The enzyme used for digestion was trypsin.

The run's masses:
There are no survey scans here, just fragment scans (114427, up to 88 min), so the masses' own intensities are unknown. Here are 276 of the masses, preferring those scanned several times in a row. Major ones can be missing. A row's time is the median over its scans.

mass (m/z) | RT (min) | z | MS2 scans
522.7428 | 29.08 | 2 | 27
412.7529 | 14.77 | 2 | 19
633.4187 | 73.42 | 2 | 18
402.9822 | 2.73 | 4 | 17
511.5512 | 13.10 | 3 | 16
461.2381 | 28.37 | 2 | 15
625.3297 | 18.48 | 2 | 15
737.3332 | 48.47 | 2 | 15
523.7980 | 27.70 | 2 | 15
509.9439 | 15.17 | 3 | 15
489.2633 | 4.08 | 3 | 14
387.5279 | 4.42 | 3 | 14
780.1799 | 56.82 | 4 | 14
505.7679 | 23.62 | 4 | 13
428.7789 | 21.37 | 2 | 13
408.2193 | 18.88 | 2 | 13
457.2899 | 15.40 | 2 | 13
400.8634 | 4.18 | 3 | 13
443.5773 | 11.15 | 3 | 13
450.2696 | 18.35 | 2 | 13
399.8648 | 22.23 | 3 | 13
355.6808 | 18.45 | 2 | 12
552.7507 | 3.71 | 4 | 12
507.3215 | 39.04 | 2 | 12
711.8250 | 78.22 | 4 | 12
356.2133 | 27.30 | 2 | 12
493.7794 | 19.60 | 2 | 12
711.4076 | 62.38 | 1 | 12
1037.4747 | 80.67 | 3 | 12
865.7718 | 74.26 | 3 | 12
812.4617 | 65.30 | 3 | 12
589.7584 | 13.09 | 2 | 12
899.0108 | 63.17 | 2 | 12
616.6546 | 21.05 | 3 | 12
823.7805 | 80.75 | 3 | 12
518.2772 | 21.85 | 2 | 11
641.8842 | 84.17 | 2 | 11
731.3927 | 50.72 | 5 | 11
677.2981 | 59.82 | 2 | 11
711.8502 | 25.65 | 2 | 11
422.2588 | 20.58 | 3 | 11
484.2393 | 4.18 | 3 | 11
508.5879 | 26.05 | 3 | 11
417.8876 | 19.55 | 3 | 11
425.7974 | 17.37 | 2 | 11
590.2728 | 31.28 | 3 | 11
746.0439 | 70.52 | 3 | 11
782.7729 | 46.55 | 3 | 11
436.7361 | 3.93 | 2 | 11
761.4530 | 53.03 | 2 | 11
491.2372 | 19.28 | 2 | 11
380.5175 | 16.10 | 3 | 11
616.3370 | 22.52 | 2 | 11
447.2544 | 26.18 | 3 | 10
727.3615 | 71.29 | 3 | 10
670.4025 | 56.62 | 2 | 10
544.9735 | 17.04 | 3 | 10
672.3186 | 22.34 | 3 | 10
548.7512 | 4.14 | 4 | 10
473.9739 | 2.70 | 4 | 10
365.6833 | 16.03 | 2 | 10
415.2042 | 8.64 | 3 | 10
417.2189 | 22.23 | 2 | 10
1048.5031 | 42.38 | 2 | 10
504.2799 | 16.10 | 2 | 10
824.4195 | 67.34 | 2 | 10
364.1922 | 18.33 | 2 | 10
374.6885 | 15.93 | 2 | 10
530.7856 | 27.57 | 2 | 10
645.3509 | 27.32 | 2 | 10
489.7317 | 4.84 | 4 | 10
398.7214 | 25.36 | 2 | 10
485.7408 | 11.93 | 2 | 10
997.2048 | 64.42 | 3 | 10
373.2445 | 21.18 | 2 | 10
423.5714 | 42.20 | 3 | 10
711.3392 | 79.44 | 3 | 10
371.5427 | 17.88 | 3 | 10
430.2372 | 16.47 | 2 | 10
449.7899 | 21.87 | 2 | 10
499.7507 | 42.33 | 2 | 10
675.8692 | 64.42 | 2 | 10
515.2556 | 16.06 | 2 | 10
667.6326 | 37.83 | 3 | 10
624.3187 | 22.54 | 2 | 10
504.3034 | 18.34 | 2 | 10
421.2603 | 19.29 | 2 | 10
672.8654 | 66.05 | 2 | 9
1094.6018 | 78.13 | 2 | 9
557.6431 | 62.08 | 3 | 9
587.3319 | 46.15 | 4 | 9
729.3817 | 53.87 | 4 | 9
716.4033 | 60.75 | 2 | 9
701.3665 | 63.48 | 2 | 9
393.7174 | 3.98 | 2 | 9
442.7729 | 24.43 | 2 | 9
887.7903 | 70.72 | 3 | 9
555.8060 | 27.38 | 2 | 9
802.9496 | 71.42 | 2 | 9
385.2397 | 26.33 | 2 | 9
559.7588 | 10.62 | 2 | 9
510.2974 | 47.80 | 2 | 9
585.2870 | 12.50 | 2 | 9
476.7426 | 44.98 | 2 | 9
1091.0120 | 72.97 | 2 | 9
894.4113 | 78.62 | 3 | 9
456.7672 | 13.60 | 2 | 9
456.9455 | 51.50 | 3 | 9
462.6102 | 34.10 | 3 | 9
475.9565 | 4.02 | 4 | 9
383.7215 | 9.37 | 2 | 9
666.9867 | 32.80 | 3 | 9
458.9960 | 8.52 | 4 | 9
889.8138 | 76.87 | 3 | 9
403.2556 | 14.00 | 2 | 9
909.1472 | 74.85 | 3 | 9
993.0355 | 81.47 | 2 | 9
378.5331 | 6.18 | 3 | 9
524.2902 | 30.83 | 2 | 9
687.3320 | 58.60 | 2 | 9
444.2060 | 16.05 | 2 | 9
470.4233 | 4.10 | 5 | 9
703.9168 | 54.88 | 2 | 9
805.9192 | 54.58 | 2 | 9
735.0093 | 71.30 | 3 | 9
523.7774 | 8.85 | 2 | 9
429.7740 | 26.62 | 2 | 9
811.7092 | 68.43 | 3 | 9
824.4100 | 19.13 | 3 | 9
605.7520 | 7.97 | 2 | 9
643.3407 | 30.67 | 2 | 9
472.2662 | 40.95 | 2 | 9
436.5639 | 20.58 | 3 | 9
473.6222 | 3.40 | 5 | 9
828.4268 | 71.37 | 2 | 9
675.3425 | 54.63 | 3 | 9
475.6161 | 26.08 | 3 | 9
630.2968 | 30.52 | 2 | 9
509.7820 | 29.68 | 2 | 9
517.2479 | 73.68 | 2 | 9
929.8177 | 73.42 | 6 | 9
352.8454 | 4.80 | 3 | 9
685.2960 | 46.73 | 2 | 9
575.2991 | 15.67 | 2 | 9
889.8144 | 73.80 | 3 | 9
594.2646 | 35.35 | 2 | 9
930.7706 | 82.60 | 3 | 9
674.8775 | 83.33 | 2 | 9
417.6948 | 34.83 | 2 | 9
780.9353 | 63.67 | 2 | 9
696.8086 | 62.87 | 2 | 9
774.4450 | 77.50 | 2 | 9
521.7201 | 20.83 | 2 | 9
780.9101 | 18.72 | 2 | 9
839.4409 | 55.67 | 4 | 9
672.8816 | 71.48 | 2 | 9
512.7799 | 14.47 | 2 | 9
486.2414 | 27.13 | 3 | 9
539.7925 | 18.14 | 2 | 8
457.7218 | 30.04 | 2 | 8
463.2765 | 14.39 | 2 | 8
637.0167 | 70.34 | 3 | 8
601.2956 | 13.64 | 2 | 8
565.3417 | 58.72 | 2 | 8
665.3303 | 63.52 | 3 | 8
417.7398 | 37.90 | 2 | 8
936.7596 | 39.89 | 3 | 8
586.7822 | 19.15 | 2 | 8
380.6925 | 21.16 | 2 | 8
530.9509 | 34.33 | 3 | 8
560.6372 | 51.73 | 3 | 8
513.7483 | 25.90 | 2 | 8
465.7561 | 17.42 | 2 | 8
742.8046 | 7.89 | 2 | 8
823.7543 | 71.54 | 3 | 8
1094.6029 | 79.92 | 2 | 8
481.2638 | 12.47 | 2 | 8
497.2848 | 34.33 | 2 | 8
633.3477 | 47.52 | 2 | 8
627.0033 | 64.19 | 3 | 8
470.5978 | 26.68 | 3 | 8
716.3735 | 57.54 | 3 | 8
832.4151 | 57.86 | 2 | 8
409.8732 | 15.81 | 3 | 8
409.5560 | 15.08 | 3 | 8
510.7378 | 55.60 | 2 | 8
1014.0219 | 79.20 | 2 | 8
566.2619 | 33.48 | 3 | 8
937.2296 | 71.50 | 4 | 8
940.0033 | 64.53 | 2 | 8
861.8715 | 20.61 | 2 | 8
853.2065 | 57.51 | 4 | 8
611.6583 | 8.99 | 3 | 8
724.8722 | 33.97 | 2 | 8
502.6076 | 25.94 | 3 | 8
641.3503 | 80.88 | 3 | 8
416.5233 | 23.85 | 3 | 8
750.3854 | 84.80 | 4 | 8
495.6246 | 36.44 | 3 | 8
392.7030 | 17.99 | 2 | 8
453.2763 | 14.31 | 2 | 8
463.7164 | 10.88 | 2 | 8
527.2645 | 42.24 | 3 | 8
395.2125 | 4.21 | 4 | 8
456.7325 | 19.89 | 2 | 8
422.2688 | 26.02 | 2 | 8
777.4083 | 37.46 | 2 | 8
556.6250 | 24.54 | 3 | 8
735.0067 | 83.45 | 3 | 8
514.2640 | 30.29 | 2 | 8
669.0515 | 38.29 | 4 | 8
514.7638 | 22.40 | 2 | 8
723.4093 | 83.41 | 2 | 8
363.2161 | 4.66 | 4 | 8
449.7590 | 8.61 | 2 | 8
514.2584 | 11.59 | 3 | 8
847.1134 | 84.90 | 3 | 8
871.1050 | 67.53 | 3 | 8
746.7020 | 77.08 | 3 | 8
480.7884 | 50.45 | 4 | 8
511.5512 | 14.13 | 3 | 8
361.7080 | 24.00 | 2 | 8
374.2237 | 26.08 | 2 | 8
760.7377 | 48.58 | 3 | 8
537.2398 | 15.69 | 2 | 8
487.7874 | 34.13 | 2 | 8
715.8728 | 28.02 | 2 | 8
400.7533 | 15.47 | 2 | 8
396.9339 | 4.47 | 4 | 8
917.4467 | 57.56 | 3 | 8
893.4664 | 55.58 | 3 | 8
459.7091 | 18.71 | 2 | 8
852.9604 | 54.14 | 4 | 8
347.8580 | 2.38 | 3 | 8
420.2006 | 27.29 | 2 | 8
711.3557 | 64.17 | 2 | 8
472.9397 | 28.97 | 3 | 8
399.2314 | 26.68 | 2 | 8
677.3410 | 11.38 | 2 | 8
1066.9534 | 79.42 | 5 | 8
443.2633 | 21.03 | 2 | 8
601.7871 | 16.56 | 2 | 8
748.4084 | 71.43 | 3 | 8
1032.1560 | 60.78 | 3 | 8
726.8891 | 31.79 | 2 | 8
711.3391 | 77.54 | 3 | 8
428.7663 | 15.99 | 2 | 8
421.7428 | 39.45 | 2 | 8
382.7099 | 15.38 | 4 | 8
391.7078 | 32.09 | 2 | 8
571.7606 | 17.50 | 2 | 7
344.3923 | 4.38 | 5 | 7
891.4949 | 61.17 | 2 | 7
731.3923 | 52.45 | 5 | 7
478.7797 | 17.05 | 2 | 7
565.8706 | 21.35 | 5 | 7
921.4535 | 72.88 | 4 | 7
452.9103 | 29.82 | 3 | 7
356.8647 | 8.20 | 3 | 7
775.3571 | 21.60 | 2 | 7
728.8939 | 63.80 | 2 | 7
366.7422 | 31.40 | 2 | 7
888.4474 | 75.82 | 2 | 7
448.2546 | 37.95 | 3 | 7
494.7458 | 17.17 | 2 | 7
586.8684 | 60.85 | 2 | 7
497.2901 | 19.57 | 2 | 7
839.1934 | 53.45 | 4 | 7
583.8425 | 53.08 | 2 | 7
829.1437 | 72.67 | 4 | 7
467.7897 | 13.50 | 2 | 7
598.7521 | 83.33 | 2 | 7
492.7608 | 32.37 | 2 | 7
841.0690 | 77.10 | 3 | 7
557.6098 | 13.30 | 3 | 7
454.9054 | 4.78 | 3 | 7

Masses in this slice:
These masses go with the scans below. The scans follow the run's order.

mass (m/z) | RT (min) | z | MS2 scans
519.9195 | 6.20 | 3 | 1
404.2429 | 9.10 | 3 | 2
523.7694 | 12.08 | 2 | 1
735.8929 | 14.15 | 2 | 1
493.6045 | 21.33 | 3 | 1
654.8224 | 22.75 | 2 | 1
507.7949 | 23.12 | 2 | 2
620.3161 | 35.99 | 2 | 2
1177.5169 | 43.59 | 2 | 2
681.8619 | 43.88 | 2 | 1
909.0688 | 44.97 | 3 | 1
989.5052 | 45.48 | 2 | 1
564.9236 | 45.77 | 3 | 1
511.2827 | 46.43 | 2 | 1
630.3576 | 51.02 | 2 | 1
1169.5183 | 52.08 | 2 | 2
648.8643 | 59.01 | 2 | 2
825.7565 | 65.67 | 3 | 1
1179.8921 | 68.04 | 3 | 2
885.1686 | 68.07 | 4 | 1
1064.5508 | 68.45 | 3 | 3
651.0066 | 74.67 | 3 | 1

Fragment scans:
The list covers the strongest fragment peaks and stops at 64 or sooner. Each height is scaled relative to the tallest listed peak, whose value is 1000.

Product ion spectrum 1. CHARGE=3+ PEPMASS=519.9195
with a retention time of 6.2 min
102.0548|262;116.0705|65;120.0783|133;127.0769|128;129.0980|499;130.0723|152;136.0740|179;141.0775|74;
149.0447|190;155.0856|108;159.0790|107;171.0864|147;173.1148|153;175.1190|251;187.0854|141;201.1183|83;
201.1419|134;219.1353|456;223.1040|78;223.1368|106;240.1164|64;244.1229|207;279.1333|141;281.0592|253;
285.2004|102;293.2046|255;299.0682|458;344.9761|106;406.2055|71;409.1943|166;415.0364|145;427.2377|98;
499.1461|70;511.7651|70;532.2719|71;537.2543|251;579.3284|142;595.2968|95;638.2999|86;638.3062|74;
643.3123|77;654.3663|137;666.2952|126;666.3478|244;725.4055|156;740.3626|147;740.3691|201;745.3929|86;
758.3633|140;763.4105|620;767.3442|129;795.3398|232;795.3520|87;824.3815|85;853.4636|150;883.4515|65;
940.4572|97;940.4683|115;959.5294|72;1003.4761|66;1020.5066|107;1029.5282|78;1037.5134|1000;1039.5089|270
Matched peaks: 175.12 is y1 +R, 579.33 is y5, 763.41 is y7 +PS, 409.19 is b3 +RHD, 537.25 is b4 +Q, 666.30 is b5 +E, 795.34 is b6 +E, 745.39 is y7-H2O, 1003.48 is y9-H2O, 638.30 is a5, 767.34 is a6, 102.05 is imm. E
Potential peptides:
1. RHDQEEPSGTVFR: 99%

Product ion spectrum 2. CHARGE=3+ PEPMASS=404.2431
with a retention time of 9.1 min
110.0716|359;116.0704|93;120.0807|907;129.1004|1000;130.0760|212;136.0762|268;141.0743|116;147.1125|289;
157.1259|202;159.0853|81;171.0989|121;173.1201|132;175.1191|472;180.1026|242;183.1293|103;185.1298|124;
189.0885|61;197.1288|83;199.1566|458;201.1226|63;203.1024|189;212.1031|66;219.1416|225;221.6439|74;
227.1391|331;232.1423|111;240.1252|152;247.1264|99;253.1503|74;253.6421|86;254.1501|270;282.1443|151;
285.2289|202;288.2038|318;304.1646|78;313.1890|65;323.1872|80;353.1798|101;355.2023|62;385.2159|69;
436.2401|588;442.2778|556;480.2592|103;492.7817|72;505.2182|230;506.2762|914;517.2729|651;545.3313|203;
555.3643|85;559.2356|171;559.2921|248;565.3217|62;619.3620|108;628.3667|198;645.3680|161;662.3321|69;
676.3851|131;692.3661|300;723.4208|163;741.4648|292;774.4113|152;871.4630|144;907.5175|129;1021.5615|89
Matched peaks: 175.12 is y1 +R, 517.27 is y5, 645.37 is y6 +K, 323.19 is y6^2, 774.41 is y7 +E, 871.46 is y8 +P, 436.24 is y8^2, 492.78 is y9^2 +I
Potential peptides:
1. ILIPEKPASSR: 99%

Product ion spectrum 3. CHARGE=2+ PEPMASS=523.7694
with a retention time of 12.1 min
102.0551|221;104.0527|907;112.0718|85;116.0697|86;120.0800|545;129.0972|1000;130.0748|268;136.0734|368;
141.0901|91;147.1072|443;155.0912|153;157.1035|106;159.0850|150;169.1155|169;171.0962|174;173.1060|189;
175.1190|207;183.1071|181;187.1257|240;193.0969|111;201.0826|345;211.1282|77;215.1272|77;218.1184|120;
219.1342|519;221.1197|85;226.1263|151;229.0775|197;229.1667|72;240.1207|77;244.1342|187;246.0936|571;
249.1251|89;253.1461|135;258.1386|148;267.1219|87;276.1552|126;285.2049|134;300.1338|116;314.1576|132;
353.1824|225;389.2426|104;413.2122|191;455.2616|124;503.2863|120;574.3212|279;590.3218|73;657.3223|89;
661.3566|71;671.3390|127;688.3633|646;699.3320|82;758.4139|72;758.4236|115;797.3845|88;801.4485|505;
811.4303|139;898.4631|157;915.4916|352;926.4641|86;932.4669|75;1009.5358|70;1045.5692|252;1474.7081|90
Matched peaks: 276.16 is y2 +EK, 389.24 is y3 +I, 503.29 is y4 +N, 574.32 is y5 +A, 688.36 is y6 +N, 801.45 is y7 +I, 915.49 is y8 +N, 246.09 is b2 +MN, 671.34 is y6-NH3, 898.46 is y8-NH3, 300.13 is int(NAN), 413.21 is int(NINA), 102.06 is imm. E, 104.05 is imm. M
Potential peptides:
1. MNINANIEK: 99%

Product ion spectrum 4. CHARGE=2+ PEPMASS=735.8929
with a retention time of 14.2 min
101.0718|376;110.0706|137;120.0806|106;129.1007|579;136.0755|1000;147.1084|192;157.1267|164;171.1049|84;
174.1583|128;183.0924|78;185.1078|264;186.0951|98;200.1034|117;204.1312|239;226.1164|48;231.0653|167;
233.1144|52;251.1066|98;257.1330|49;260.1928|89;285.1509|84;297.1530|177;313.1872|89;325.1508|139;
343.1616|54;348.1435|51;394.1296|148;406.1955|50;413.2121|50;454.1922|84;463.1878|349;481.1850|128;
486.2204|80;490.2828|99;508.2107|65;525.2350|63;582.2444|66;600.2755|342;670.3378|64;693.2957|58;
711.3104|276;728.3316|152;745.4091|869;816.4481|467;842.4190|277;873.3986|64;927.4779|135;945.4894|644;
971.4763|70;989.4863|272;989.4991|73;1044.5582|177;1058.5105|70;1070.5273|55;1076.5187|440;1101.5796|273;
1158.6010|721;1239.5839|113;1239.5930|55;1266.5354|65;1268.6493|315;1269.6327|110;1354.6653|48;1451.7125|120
Matched peaks: 490.28 is y4, 745.41 is y7 +PSA, 816.45 is y8 +A, 945.49 is y9 +E, 1044.56 is y10 +V, 1101.58 is y11 +G, 1158.60 is y12 +G, 313.19 is b3 +IAQ, 129.10 is y1-H2O, 927.48 is y9-H2O, 1268.65 is y13-H2O, 1269.63 is y13-NH3, 343.16 is int(GGVE), 486.22 is int(PSATE), 101.07 is imm. Q
Potential peptides:
1. IAQGGVEAPSATEIK: 99%

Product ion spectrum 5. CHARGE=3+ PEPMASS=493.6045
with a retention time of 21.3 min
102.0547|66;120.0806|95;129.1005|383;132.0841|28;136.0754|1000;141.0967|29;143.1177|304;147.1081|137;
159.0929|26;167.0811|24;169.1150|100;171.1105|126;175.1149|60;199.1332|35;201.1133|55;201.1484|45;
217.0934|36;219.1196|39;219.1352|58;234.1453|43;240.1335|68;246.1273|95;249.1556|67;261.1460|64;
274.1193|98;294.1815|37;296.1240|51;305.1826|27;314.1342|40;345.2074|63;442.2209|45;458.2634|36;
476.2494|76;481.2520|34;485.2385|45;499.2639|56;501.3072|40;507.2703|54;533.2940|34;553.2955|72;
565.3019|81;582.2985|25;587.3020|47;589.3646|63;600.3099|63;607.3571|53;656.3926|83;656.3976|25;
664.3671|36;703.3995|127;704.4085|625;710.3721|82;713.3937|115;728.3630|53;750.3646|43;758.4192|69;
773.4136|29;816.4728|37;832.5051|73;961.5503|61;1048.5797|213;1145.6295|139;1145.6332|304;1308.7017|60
Matched peaks: 607.36 is y5, 704.41 is y6 +P, 832.51 is y7 +K, 961.55 is y8 +E, 1048.58 is y9 +S, 1145.63 is y10 +P, 1308.70 is y11 +Y, 171.11 is b2 +GI, 143.12 is a2, 296.12 is int(PSE-H2O), 314.13 is int(PSE), 102.05 is imm. E, 136.08 is imm. Y
Potential peptides:
1. GIYPSEKPYVLGR: 99%

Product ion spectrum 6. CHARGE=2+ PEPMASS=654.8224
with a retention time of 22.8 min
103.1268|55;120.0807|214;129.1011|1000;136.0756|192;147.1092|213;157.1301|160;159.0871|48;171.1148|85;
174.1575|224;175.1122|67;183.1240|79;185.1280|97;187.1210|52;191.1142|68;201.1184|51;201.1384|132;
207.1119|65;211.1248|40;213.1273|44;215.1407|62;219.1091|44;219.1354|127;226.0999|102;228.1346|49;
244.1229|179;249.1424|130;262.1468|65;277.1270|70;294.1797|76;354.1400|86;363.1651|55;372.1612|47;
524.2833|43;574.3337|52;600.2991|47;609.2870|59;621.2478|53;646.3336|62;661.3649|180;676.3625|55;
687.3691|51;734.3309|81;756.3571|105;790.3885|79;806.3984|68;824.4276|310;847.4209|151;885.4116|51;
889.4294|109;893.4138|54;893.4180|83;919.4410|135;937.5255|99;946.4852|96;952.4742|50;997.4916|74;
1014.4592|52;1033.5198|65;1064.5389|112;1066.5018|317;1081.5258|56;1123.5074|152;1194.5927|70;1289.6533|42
Matched peaks: 262.15 is y2 +SR, 621.25 is y5 +DED, 734.33 is y6 +I, 847.42 is y7 +L, 946.49 is y8 +V, 363.17 is b3 +AYQ, 207.11 is a2, 136.08 is imm. Y
Potential peptides:
1. AYQVLIDEDSR: 85%
Probably mixed in: AITEHFADEFK (2+), giving 185.13 is b2, 294.18 is y2, 609.29 is y5, 756.36 is y6, 885.41 is b8, 893.41 is y7, 1014.46 is b9, 1123.51 is y9

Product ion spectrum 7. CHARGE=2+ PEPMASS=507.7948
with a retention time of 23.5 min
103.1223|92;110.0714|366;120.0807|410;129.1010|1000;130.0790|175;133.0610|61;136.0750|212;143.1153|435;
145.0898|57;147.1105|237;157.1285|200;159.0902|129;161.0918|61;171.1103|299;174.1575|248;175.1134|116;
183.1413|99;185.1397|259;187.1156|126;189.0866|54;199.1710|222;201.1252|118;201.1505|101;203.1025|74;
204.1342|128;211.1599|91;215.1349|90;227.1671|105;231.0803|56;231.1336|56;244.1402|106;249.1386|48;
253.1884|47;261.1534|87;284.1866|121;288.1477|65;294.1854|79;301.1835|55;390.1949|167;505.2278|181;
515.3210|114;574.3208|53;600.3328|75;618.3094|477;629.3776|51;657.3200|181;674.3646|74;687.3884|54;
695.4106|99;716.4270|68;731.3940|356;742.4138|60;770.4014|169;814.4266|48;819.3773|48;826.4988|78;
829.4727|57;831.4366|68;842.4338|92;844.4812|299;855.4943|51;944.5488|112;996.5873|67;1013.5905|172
Matched peaks: 147.11 is y1 +K, 204.13 is y2 +G, 390.19 is y4 +GE, 505.23 is y5 +D, 618.31 is y6 +L, 731.39 is y7 +I, 844.48 is y8 +I, 171.11 is b2 +AV, 129.10 is y1-H2O, 143.12 is a2
Potential peptides:
1. AVIILDGEGK: 99%

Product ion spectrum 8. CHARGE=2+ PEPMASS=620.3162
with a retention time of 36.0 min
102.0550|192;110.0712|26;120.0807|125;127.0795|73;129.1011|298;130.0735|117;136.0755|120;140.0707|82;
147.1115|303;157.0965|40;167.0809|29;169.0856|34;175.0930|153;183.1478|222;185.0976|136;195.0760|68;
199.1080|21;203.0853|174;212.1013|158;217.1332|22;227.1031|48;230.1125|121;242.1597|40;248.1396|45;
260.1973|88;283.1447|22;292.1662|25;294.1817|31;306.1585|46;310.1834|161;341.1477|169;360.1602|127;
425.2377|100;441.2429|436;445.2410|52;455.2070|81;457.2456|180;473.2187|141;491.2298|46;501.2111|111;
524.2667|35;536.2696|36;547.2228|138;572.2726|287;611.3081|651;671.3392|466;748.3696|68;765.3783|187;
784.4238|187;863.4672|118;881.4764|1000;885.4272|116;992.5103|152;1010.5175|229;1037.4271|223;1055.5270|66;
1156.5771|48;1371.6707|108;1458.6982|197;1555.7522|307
Matched peaks: 147.11 is y1 +K, 457.25 is y3 +FY, 572.27 is y4 +D, 671.34 is y5 +V, 784.42 is y6 +I, 881.48 is y7 +P, 441.24 is y7^2, 1010.52 is y8 +E, 230.11 is b2 +QT, 129.10 is y1-H2O, 292.17 is y2-H2O, 863.47 is y7-H2O, 992.51 is y8-H2O, 212.10 is b2-H2O, 341.15 is b3-H2O, 765.38 is b7-H2O, 611.31 is precursor-H2O^2, 199.11 is int(EP-CO), 227.10 is int(EP), 425.24 is int(PIVD), 102.06 is imm. E, 120.08 is imm. F, 136.08 is imm. Y
Potential peptides:
1. QTEPIVDFYK: 99%
Probably mixed in: AMVPSGASTGIHEALEMR (3+), giving 203.09 is b2, 306.16 is y2, 748.37 is y6, 885.43 is y7, 1055.53 is y9, 1156.58 is y10, 1371.67 is y13, 1458.70 is y14, 1555.75 is y15

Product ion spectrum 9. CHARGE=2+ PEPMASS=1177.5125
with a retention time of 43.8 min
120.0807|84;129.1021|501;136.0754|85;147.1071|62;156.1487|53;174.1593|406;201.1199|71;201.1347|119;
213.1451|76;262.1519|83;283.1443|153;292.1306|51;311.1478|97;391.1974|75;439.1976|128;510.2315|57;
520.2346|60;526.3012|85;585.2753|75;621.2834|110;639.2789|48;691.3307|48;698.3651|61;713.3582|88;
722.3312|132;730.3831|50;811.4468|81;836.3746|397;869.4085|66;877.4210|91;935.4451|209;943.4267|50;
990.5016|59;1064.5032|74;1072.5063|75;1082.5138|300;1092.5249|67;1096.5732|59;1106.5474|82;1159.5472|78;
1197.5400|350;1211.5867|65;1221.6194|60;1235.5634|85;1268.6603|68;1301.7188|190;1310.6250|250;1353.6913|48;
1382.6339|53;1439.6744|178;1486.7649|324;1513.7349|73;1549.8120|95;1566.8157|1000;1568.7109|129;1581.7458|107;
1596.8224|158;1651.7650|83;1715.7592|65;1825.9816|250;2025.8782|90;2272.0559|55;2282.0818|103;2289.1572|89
Matched peaks: 262.15 is y2 +SR, 391.20 is y3 +E, 520.23 is y4 +E, 621.28 is y5 +T, 722.33 is y6 +T, 836.37 is y7 +N, 935.45 is y8 +V, 1082.51 is y9 +F, 1197.54 is y10 +D, 1310.63 is y11 +L, 1439.67 is y12 +E, 1568.71 is y13 +E, 1715.76 is y14 +M[+15.9949], 439.20 is b3 +FYQ, 510.23 is b4 +A, 639.28 is b5 +E, 1064.50 is y9-H2O, 2025.88 is y17-H2O, 283.14 is a2, 120.08 is imm. F, 136.08 is imm. Y
Potential peptides:
1. FYQAEM[+15.9949]EELDFVNTTEESR: 99%

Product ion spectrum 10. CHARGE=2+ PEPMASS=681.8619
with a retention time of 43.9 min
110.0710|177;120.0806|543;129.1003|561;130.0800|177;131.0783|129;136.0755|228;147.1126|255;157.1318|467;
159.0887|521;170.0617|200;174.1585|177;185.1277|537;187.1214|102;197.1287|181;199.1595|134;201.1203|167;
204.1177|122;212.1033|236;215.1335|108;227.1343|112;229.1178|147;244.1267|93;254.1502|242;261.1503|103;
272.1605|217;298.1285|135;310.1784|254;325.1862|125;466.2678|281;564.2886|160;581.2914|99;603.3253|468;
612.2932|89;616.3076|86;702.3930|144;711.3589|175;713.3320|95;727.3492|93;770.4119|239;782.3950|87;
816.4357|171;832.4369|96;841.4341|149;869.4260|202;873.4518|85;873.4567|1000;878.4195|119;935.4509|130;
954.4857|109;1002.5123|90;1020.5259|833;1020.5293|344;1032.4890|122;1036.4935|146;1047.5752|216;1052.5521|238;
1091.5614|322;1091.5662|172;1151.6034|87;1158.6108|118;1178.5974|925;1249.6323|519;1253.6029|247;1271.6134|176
Matched peaks: 147.11 is y1 +K, 310.18 is y2 +Y, 466.27 is y4 +GV, 603.33 is y5 +H, 702.39 is y6 +V, 816.44 is y7 +N, 873.46 is y8 +G, 1020.53 is y9 +F, 1091.56 is y10 +A, 1178.60 is y11 +S, 1249.63 is y12 +A, 185.13 is b2 +IA, 272.16 is b3 +S, 954.49 is b10, 581.29 is y11-NH3^2, 254.15 is b3-H2O, 325.19 is b4-H2O, 157.13 is a2, 110.07 is imm. H, 120.08 is imm. F, 136.08 is imm. Y
Potential peptides:
1. IASAFGNVHGVYK: 99%

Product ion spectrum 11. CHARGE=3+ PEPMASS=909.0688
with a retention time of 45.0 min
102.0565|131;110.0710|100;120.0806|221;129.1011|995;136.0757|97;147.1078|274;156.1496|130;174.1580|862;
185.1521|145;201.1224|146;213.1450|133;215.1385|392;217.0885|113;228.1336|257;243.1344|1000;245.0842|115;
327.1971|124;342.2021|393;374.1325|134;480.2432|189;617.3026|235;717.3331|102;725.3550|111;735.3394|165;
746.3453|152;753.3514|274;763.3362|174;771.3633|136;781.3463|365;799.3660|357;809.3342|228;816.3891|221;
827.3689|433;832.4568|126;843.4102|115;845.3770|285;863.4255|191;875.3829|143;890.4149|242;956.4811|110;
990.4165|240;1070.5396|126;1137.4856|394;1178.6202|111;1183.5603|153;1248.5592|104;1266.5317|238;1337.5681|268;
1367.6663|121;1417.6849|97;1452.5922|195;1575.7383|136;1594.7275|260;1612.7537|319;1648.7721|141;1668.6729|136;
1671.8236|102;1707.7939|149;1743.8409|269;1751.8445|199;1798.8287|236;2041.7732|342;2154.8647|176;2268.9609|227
Matched peaks: 480.24 is y4, 617.30 is y5 +H, 746.35 is y6 +E, 875.38 is y7 +E, 990.42 is y8 +D, 1137.49 is y9 +F, 1266.53 is y10 +E, 1337.57 is y11 +A, 1452.59 is y12 +D, 1668.67 is y14 +SE, 2041.77 is y17 +DEE, 2154.86 is y18 +I, 243.13 is b2 +LE, 342.20 is b3 +V, 129.10 is y1-H2O, 215.14 is a2, 102.06 is imm. E, 110.07 is imm. H, 120.08 is imm. F
Potential peptides:
1. LEVLNIDEESEDAEFDEEHGFEK picked at isotope +2: 98%

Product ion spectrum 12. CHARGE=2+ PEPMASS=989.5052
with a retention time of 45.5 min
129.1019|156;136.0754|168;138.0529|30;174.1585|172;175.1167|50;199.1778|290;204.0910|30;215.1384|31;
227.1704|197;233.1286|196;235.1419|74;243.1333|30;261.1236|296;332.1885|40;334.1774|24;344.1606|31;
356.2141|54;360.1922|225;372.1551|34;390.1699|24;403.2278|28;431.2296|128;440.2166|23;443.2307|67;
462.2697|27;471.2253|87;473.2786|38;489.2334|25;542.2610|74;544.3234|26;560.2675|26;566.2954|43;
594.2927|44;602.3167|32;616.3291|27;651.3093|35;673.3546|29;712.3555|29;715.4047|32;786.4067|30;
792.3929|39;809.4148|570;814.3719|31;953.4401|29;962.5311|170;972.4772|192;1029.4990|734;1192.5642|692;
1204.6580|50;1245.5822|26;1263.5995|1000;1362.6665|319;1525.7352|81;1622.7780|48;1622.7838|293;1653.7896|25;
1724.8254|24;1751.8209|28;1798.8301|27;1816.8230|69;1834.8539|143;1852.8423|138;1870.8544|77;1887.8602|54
Matched peaks: 175.12 is y1 +R, 462.27 is y4 +STV, 712.36 is y6 +SY, 809.41 is y7 +P, 972.48 is y8 +Y, 1029.50 is y9 +G, 1192.56 is y10 +Y, 1263.60 is y11 +A, 1362.67 is y12 +V, 1525.74 is y13 +Y, 1622.78 is y14 +P, 1751.82 is y15 +E, 356.21 is b3 +LIE, 616.33 is b5 +PY, 715.40 is b6 +V, 792.39 is y7-NH3, 1245.58 is y11-H2O, 199.18 is a2, 215.14 is int(IE-CO), 233.13 is int(PY-CO), 243.13 is int(IE), 261.12 is int(PY), 334.18 is int(YVA), 360.19 is int(PYV), 431.23 is int(PYVA), 489.23 is int(EPYV), 594.29 is int(PYVAY), 651.31 is int(PYVAYG), 136.08 is imm. Y
Potential peptides:
1. LIEPYVAYGYPSYSTVR: 99%

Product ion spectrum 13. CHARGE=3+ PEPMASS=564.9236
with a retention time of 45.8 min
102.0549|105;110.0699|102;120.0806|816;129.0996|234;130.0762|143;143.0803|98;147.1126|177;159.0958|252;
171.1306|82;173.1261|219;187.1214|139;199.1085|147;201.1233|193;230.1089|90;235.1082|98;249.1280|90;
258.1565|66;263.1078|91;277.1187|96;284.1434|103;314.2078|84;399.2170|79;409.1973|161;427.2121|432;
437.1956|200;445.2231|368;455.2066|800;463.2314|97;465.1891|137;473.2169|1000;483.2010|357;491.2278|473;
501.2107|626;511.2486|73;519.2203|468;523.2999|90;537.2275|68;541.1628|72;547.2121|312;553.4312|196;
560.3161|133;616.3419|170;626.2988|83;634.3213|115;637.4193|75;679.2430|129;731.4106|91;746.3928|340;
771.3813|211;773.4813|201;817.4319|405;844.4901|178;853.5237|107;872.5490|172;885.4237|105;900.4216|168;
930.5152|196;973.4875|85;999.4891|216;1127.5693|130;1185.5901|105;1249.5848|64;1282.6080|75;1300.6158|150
Matched peaks: 147.11 is y1 +K, 634.32 is y5, 771.38 is y6 +H, 900.42 is y7 +E, 999.49 is y8 +V, 1185.59 is y10 +SV, 1300.62 is y11 +D, 1282.61 is y11-H2O, 102.05 is a1, 110.07 is imm. H, 120.08 is imm. F
Potential peptides:
1. EDFDSVVEHWDSVK picked at isotope +1: 95%

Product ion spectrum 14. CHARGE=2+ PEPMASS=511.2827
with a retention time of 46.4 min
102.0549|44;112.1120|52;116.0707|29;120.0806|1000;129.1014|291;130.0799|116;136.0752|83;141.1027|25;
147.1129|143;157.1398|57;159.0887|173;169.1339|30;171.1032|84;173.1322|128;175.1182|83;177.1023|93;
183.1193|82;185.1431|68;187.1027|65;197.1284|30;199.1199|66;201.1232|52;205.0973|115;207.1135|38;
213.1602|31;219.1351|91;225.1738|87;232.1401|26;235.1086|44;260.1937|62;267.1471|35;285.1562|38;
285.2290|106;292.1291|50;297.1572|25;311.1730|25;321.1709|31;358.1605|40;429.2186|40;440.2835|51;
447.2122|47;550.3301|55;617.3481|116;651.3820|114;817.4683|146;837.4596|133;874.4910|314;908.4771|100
Matched peaks: 147.11 is y1 +K, 260.19 is y2 +I, 617.35 is y5 +DEL, 817.47 is y7 +SL, 874.49 is y8 +G, 205.10 is b2 +FG, 292.13 is b3 +S, 129.10 is y1-H2O, 177.10 is a2, 201.12 is int(SL), 358.16 is int(LDE), 102.05 is imm. E, 120.08 is imm. F
Potential peptides:
1. FGSLDELIK: 99%

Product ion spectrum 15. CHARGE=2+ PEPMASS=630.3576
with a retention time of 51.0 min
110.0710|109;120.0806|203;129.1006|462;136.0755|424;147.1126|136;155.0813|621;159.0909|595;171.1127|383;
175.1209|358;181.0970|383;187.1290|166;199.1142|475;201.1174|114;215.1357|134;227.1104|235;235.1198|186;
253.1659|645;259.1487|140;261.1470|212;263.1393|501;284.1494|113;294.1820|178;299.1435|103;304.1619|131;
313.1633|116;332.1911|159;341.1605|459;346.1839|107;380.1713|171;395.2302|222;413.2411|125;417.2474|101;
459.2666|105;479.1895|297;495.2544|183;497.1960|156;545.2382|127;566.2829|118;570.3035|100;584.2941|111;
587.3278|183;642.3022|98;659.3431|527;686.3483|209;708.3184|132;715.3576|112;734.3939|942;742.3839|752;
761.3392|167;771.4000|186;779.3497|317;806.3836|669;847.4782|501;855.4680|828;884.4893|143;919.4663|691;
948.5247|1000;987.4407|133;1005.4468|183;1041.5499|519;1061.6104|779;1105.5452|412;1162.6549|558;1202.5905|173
Matched peaks: none
Potential peptides: unassigned
A peptide near this m/z would explain some peaks: HPYFYAPELLYYANK (3+), giving 147.11 is y1, 235.12 is b2, 332.19 is y3, 495.25 is y4, 708.32 is b5, 771.40 is y6, 779.35 is b6, 884.49 is y7, 1005.45 is b8

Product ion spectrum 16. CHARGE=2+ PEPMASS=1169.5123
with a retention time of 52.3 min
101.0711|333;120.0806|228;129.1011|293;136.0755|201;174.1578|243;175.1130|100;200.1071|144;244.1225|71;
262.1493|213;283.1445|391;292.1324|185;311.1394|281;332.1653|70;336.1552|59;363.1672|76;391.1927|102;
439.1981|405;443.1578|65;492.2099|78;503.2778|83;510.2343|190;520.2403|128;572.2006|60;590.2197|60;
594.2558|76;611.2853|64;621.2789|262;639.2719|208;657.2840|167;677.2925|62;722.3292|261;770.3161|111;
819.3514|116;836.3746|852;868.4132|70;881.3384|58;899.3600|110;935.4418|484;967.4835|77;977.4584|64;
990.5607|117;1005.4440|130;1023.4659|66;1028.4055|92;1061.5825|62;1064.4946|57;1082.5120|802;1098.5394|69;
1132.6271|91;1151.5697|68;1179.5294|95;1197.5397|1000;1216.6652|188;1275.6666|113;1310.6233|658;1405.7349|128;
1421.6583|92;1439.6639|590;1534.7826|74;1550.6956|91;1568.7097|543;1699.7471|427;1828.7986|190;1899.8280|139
Compared with scan 9, this peptide measures about 16.00 Da lighter. Shared peaks include scan 9's y6, y7, y8, y9, y10, y11, y12 and y13. Moved by the same mass: scan 9's y14 to 1699.75.
Matched peaks: 262.15 is y2 +SR, 391.19 is y3 +E, 520.24 is y4 +E, 621.28 is y5 +T, 722.33 is y6 +T, 836.37 is y7 +N, 935.44 is y8 +V, 1082.51 is y9 +F, 1197.54 is y10 +D, 1310.62 is y11 +L, 1439.66 is y12 +E, 1568.71 is y13 +E, 1699.75 is y14 +M, 1828.80 is y15 +E, 1899.83 is y16 +A, 311.14 is b2 +FY, 439.20 is b3 +Q, 510.23 is b4 +A, 639.27 is b5 +E, 770.32 is b6 +M, 899.36 is b7 +E, 1028.41 is b8 +E, 819.35 is y7-NH3, 1064.49 is y9-H2O, 1179.53 is y10-H2O, 1421.66 is y12-H2O, 1550.70 is y13-H2O, 1005.44 is y17-H2O^2, 283.14 is a2, 611.29 is a5, 363.17 is int(YQA), 492.21 is int(YQAE), 101.07 is imm. Q, 120.08 is imm. F, 136.08 is imm. Y
Potential peptides:
1. FYQAEMEELDFVNTTEESR: 99%

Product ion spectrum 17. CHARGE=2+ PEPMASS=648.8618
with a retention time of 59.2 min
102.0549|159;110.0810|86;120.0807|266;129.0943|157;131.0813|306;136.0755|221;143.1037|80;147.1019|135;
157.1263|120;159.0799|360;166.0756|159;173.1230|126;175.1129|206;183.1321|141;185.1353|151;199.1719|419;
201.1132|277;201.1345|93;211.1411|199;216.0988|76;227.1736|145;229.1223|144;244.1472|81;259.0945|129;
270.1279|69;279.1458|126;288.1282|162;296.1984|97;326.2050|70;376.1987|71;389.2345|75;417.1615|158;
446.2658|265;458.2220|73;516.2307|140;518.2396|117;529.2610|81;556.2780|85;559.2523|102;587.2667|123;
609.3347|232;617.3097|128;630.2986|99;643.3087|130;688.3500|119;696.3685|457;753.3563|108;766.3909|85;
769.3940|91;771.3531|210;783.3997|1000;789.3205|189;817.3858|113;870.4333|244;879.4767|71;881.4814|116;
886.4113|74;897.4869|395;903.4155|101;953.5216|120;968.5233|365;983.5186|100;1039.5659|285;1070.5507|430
Matched peaks: 556.28 is y4, 643.31 is y5 +S, 870.43 is y7 +VQ, 983.52 is y8 +L, 1070.55 is y9 +S, 227.17 is b2 +LL, 753.36 is y6-H2O, 296.20 is b3-H2O, 120.08 is imm. F
Potential peptides:
1. LLSLVQSDFFK: 95%

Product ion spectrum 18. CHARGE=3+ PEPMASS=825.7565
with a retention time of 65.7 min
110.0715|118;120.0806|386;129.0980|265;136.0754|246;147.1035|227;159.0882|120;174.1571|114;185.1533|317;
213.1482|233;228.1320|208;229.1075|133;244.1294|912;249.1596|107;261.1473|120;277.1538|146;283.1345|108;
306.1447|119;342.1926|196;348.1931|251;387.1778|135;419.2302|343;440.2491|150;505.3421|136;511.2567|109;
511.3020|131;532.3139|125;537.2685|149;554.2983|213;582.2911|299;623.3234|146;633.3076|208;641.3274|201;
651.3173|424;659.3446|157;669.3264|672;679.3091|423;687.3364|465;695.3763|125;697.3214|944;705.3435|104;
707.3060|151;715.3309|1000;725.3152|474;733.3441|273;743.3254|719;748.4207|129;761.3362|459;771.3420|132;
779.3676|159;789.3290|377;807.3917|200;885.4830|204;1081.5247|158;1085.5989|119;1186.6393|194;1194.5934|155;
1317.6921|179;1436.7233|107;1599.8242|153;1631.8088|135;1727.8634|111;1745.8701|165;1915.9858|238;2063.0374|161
Matched peaks: 748.42 is y7, 885.48 is y8 +H, 1085.60 is y10 +TV, 1186.64 is y11 +T, 1317.69 is y12 +M, 659.34 is y12^2, 1745.87 is y16, 1915.99 is y18 +GI, 2063.04 is y19 +F, 228.13 is b2 +IN, 1727.86 is b16, 1599.82 is y15-NH3, 110.07 is imm. H, 120.08 is imm. F
Potential peptides:
1. INNAFGIEEGLMTTVHSITATQK: 90%

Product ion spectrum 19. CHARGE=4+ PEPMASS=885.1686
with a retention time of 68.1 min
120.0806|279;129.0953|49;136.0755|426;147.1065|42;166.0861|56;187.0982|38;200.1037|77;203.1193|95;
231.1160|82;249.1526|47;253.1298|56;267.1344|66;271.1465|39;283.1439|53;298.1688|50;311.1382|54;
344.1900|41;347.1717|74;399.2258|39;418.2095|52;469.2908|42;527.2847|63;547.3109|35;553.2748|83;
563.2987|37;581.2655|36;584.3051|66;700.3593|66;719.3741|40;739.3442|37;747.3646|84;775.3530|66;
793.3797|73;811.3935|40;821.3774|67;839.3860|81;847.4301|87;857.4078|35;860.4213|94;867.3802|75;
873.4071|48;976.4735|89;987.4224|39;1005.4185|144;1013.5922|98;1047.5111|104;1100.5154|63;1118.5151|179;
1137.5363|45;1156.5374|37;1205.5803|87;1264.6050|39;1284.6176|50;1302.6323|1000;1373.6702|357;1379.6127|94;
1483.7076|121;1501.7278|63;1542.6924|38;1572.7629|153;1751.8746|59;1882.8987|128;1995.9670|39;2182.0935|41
Matched peaks: 563.30 is y5, 700.36 is y6 +H, 847.43 is y7 +F, 976.47 is y8 +E, 1047.51 is y9 +A, 1205.58 is y11 +SA, 1302.63 is y12 +P, 1373.67 is y13 +A, 1501.73 is y14 +Q, 1572.76 is y15 +A, 860.42 is y16^2 +F, 1882.90 is y17 +Y, 1995.97 is y18 +L, 231.12 is b2 +MV, 1005.42 is b10, 1379.61 is b14, 1284.62 is y12-H2O, 1483.71 is y14-H2O, 203.12 is a2, 200.10 is int(AQ), 283.14 is int(YF-CO), 311.14 is int(YF), 347.17 is int(FAQ), 418.21 is int(FAQA), 120.08 is imm. F, 136.08 is imm. Y
Potential peptides:
1. MVLSGEGSDEIFGGYLYFAQAPSAAEFHTESVK: 99%

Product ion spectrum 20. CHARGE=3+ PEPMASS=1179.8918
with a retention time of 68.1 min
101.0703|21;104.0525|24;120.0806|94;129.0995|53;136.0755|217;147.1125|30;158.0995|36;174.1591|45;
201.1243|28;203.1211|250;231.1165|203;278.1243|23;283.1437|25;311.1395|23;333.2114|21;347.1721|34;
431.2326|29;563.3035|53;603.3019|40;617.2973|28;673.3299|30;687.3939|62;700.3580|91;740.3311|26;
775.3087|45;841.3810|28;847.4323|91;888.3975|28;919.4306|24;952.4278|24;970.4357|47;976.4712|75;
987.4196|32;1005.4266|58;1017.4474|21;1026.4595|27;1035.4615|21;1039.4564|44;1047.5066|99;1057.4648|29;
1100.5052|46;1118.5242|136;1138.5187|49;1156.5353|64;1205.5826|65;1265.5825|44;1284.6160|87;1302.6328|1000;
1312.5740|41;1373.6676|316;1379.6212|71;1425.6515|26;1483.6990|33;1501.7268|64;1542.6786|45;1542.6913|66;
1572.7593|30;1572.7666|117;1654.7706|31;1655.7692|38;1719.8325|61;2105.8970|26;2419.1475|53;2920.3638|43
The same neutral mass as scan 19, at another charge and at about the same time. The peaks in common include that scan's y7, y8, y9, y11, y12, y13, y14 and y15.
Matched peaks: 147.11 is y1 +K, 333.21 is y3 +SV, 563.30 is y5 +TE, 700.36 is y6 +H, 847.43 is y7 +F, 976.47 is y8 +E, 1047.51 is y9 +A, 1205.58 is y11 +SA, 603.30 is y11^2, 1302.63 is y12 +P, 1373.67 is y13 +A, 1501.73 is y14 +Q, 1572.77 is y15 +A, 1719.83 is y16 +F, 231.12 is b2 +MV, 431.23 is b4 +LS, 617.30 is b6 +GE, 1005.43 is b10, 1265.58 is b12 +IF, 1379.62 is b14 +GG, 1542.68 is b15 +Y, 1655.77 is b16 +L, 1284.62 is y12-H2O, 1483.70 is y14-H2O, 987.42 is b10-H2O, 1100.51 is b11-H2O, 203.12 is a2, 201.12 is int(LS), 283.14 is int(YF-CO), 311.14 is int(YF), 347.17 is int(FAQ), 101.07 is imm. Q, 104.05 is imm. M, 120.08 is imm. F, 136.08 is imm. Y
Potential peptides:
1. MVLSGEGSDEIFGGYLYFAQAPSAAEFHTESVK: 99%

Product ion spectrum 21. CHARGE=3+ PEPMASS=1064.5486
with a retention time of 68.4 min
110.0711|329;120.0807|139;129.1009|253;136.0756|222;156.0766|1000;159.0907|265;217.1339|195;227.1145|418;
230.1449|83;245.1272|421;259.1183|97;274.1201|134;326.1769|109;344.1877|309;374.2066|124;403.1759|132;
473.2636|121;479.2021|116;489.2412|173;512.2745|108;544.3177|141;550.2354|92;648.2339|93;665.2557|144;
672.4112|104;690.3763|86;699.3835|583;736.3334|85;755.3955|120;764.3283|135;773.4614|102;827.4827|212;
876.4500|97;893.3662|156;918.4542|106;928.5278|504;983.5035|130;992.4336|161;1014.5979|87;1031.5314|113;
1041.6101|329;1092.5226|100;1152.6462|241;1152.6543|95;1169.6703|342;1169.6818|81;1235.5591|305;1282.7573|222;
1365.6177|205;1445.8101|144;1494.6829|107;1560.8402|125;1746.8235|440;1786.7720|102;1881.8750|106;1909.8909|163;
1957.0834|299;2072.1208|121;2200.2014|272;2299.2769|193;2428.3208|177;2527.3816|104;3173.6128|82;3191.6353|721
Matched peaks: 156.08 is y1 +H, 227.11 is y2 +A, 489.24 is y4 +YV, 245.13 is y4^2, 699.38 is y6 +PI, 827.48 is y7 +K, 928.53 is y8 +T, 1041.61 is y9 +I, 1169.67 is y10 +Q, 1282.76 is y11 +I, 1445.81 is y12 +Y, 1560.84 is y13 +D, 1957.08 is y17, 2072.12 is y18 +D, 2200.20 is y19 +K, 2299.28 is y20 +V, 2428.32 is y21 +E, 2527.38 is y22 +V, 274.12 is b2 +WS, 550.24 is b4 +FE, 665.26 is b5 +D, 764.33 is b6 +V, 893.37 is b7 +E, 992.43 is b8 +V, 1235.56 is b10 +KD, 1746.82 is b15, 1909.89 is b16 +Y, 1152.65 is y10-NH3, 403.18 is b3-H2O, 736.33 is a6, 3191.64 is precursor, 374.21 is int(PIY), 512.27 is int(PSLVD), 544.32 is int(PIYVA), 110.07 is imm. H, 120.08 is imm. F, 136.08 is imm. Y, 159.09 is imm. W
Potential peptides:
1. WSFEDVEVKDPSLVDYIQITKPIYVAH: 99%

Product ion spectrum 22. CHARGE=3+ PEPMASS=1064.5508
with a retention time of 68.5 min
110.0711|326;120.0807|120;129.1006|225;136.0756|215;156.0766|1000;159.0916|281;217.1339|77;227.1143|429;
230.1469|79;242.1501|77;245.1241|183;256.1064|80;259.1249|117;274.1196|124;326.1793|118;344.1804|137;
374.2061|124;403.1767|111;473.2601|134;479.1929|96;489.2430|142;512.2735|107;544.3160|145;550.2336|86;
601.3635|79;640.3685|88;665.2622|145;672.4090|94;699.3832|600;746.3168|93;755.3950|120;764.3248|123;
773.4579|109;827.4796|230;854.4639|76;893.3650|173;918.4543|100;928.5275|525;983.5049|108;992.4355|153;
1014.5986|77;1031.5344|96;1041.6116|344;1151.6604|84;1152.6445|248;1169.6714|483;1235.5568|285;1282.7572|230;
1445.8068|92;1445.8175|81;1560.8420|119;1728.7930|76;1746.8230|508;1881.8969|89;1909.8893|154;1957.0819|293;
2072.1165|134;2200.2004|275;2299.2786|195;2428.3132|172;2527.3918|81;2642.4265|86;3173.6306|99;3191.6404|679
The same precursor as scan 21 and at about the same time. Recurring here: that scan's y12, y13, y17, y18, y19, y20, y21 and y22.
Matched peaks: 156.08 is y1 +H, 227.11 is y2 +A, 326.18 is y3 +V, 489.24 is y4 +Y, 245.12 is y4^2, 699.38 is y6 +PI, 827.48 is y7 +K, 928.53 is y8 +T, 1041.61 is y9 +I, 1169.67 is y10 +Q, 1282.76 is y11 +I, 1445.82 is y12 +Y, 1560.84 is y13 +D, 1957.08 is y17, 2072.12 is y18 +D, 2200.20 is y19 +K, 2299.28 is y20 +V, 2428.31 is y21 +E, 2527.39 is y22 +V, 2642.43 is y23 +D, 274.12 is b2 +WS, 550.23 is b4 +FE, 665.26 is b5 +D, 764.32 is b6 +V, 893.37 is b7 +E, 992.44 is b8 +V, 1235.56 is b10 +KD, 1746.82 is b15, 1909.89 is b16 +Y, 1151.66 is y10-H2O, 1152.64 is y10-NH3, 256.11 is b2-H2O, 403.18 is b3-H2O, 746.32 is b6-H2O, 1728.79 is b15-H2O, 1881.90 is a16, 3191.64 is precursor, 242.15 is int(IQ), 374.21 is int(PIY), 512.27 is int(PSLVD), 544.32 is int(PIYVA), 110.07 is imm. H, 120.08 is imm. F, 136.08 is imm. Y, 159.09 is imm. W
Potential peptides:
1. WSFEDVEVKDPSLVDYIQITKPIYVAH: 99%

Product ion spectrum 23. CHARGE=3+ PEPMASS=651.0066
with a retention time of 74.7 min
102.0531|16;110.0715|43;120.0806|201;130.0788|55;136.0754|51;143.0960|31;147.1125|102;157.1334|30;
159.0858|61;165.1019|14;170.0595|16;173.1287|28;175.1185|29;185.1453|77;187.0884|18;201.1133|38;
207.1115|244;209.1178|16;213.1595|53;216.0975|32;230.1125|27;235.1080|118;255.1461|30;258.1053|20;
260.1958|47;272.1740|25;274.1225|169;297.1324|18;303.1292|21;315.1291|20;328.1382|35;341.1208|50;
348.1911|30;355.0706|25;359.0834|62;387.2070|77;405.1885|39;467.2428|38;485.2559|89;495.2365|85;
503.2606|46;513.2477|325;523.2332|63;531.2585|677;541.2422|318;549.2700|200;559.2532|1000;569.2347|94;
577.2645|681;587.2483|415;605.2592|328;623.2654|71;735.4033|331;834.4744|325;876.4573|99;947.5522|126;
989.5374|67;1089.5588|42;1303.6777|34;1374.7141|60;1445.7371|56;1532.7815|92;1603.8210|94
Matched peaks: 147.11 is y1 +K, 260.20 is y2 +L, 1303.68 is y11, 1374.71 is y12 +A, 1532.78 is y14 +SA, 1603.82 is y15 +A, 235.11 is b2 +SF, 348.19 is b3 +I, 207.11 is a2, 110.07 is imm. H, 120.08 is imm. F
Potential peptides:
1. SFIASAADQALHQFGFLK: 99%

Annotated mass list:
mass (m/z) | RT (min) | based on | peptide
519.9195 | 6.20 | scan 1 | RHDQEEPSGTVFR
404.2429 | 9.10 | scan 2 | ILIPEKPASSR
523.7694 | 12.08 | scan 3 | MNINANIEK
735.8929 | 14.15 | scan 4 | IAQGGVEAPSATEIK
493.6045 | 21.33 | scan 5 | GIYPSEKPYVLGR
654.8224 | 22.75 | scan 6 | AYQVLIDEDSR
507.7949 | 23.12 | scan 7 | AVIILDGEGK
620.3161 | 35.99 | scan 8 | QTEPIVDFYK
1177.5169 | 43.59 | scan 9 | FYQAEM[+15.9949]EELDFVNTTEESR
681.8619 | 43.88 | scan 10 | IASAFGNVHGVYK
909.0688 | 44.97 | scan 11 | LEVLNIDEESEDAEFDEEHGFEK picked at isotope +2
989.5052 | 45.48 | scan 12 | LIEPYVAYGYPSYSTVR
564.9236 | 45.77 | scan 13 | EDFDSVVEHWDSVK picked at isotope +1
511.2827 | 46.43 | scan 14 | FGSLDELIK
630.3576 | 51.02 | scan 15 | unassigned
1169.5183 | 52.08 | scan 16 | FYQAEMEELDFVNTTEESR
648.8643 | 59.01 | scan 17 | LLSLVQSDFFK
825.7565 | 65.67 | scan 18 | INNAFGIEEGLMTTVHSITATQK
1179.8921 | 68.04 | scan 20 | MVLSGEGSDEIFGGYLYFAQAPSAAEFHTESVK
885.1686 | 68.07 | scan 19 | MVLSGEGSDEIFGGYLYFAQAPSAAEFHTESVK
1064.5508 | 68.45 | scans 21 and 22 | WSFEDVEVKDPSLVDYIQITKPIYVAH
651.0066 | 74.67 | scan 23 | SFIASAADQALHQFGFLK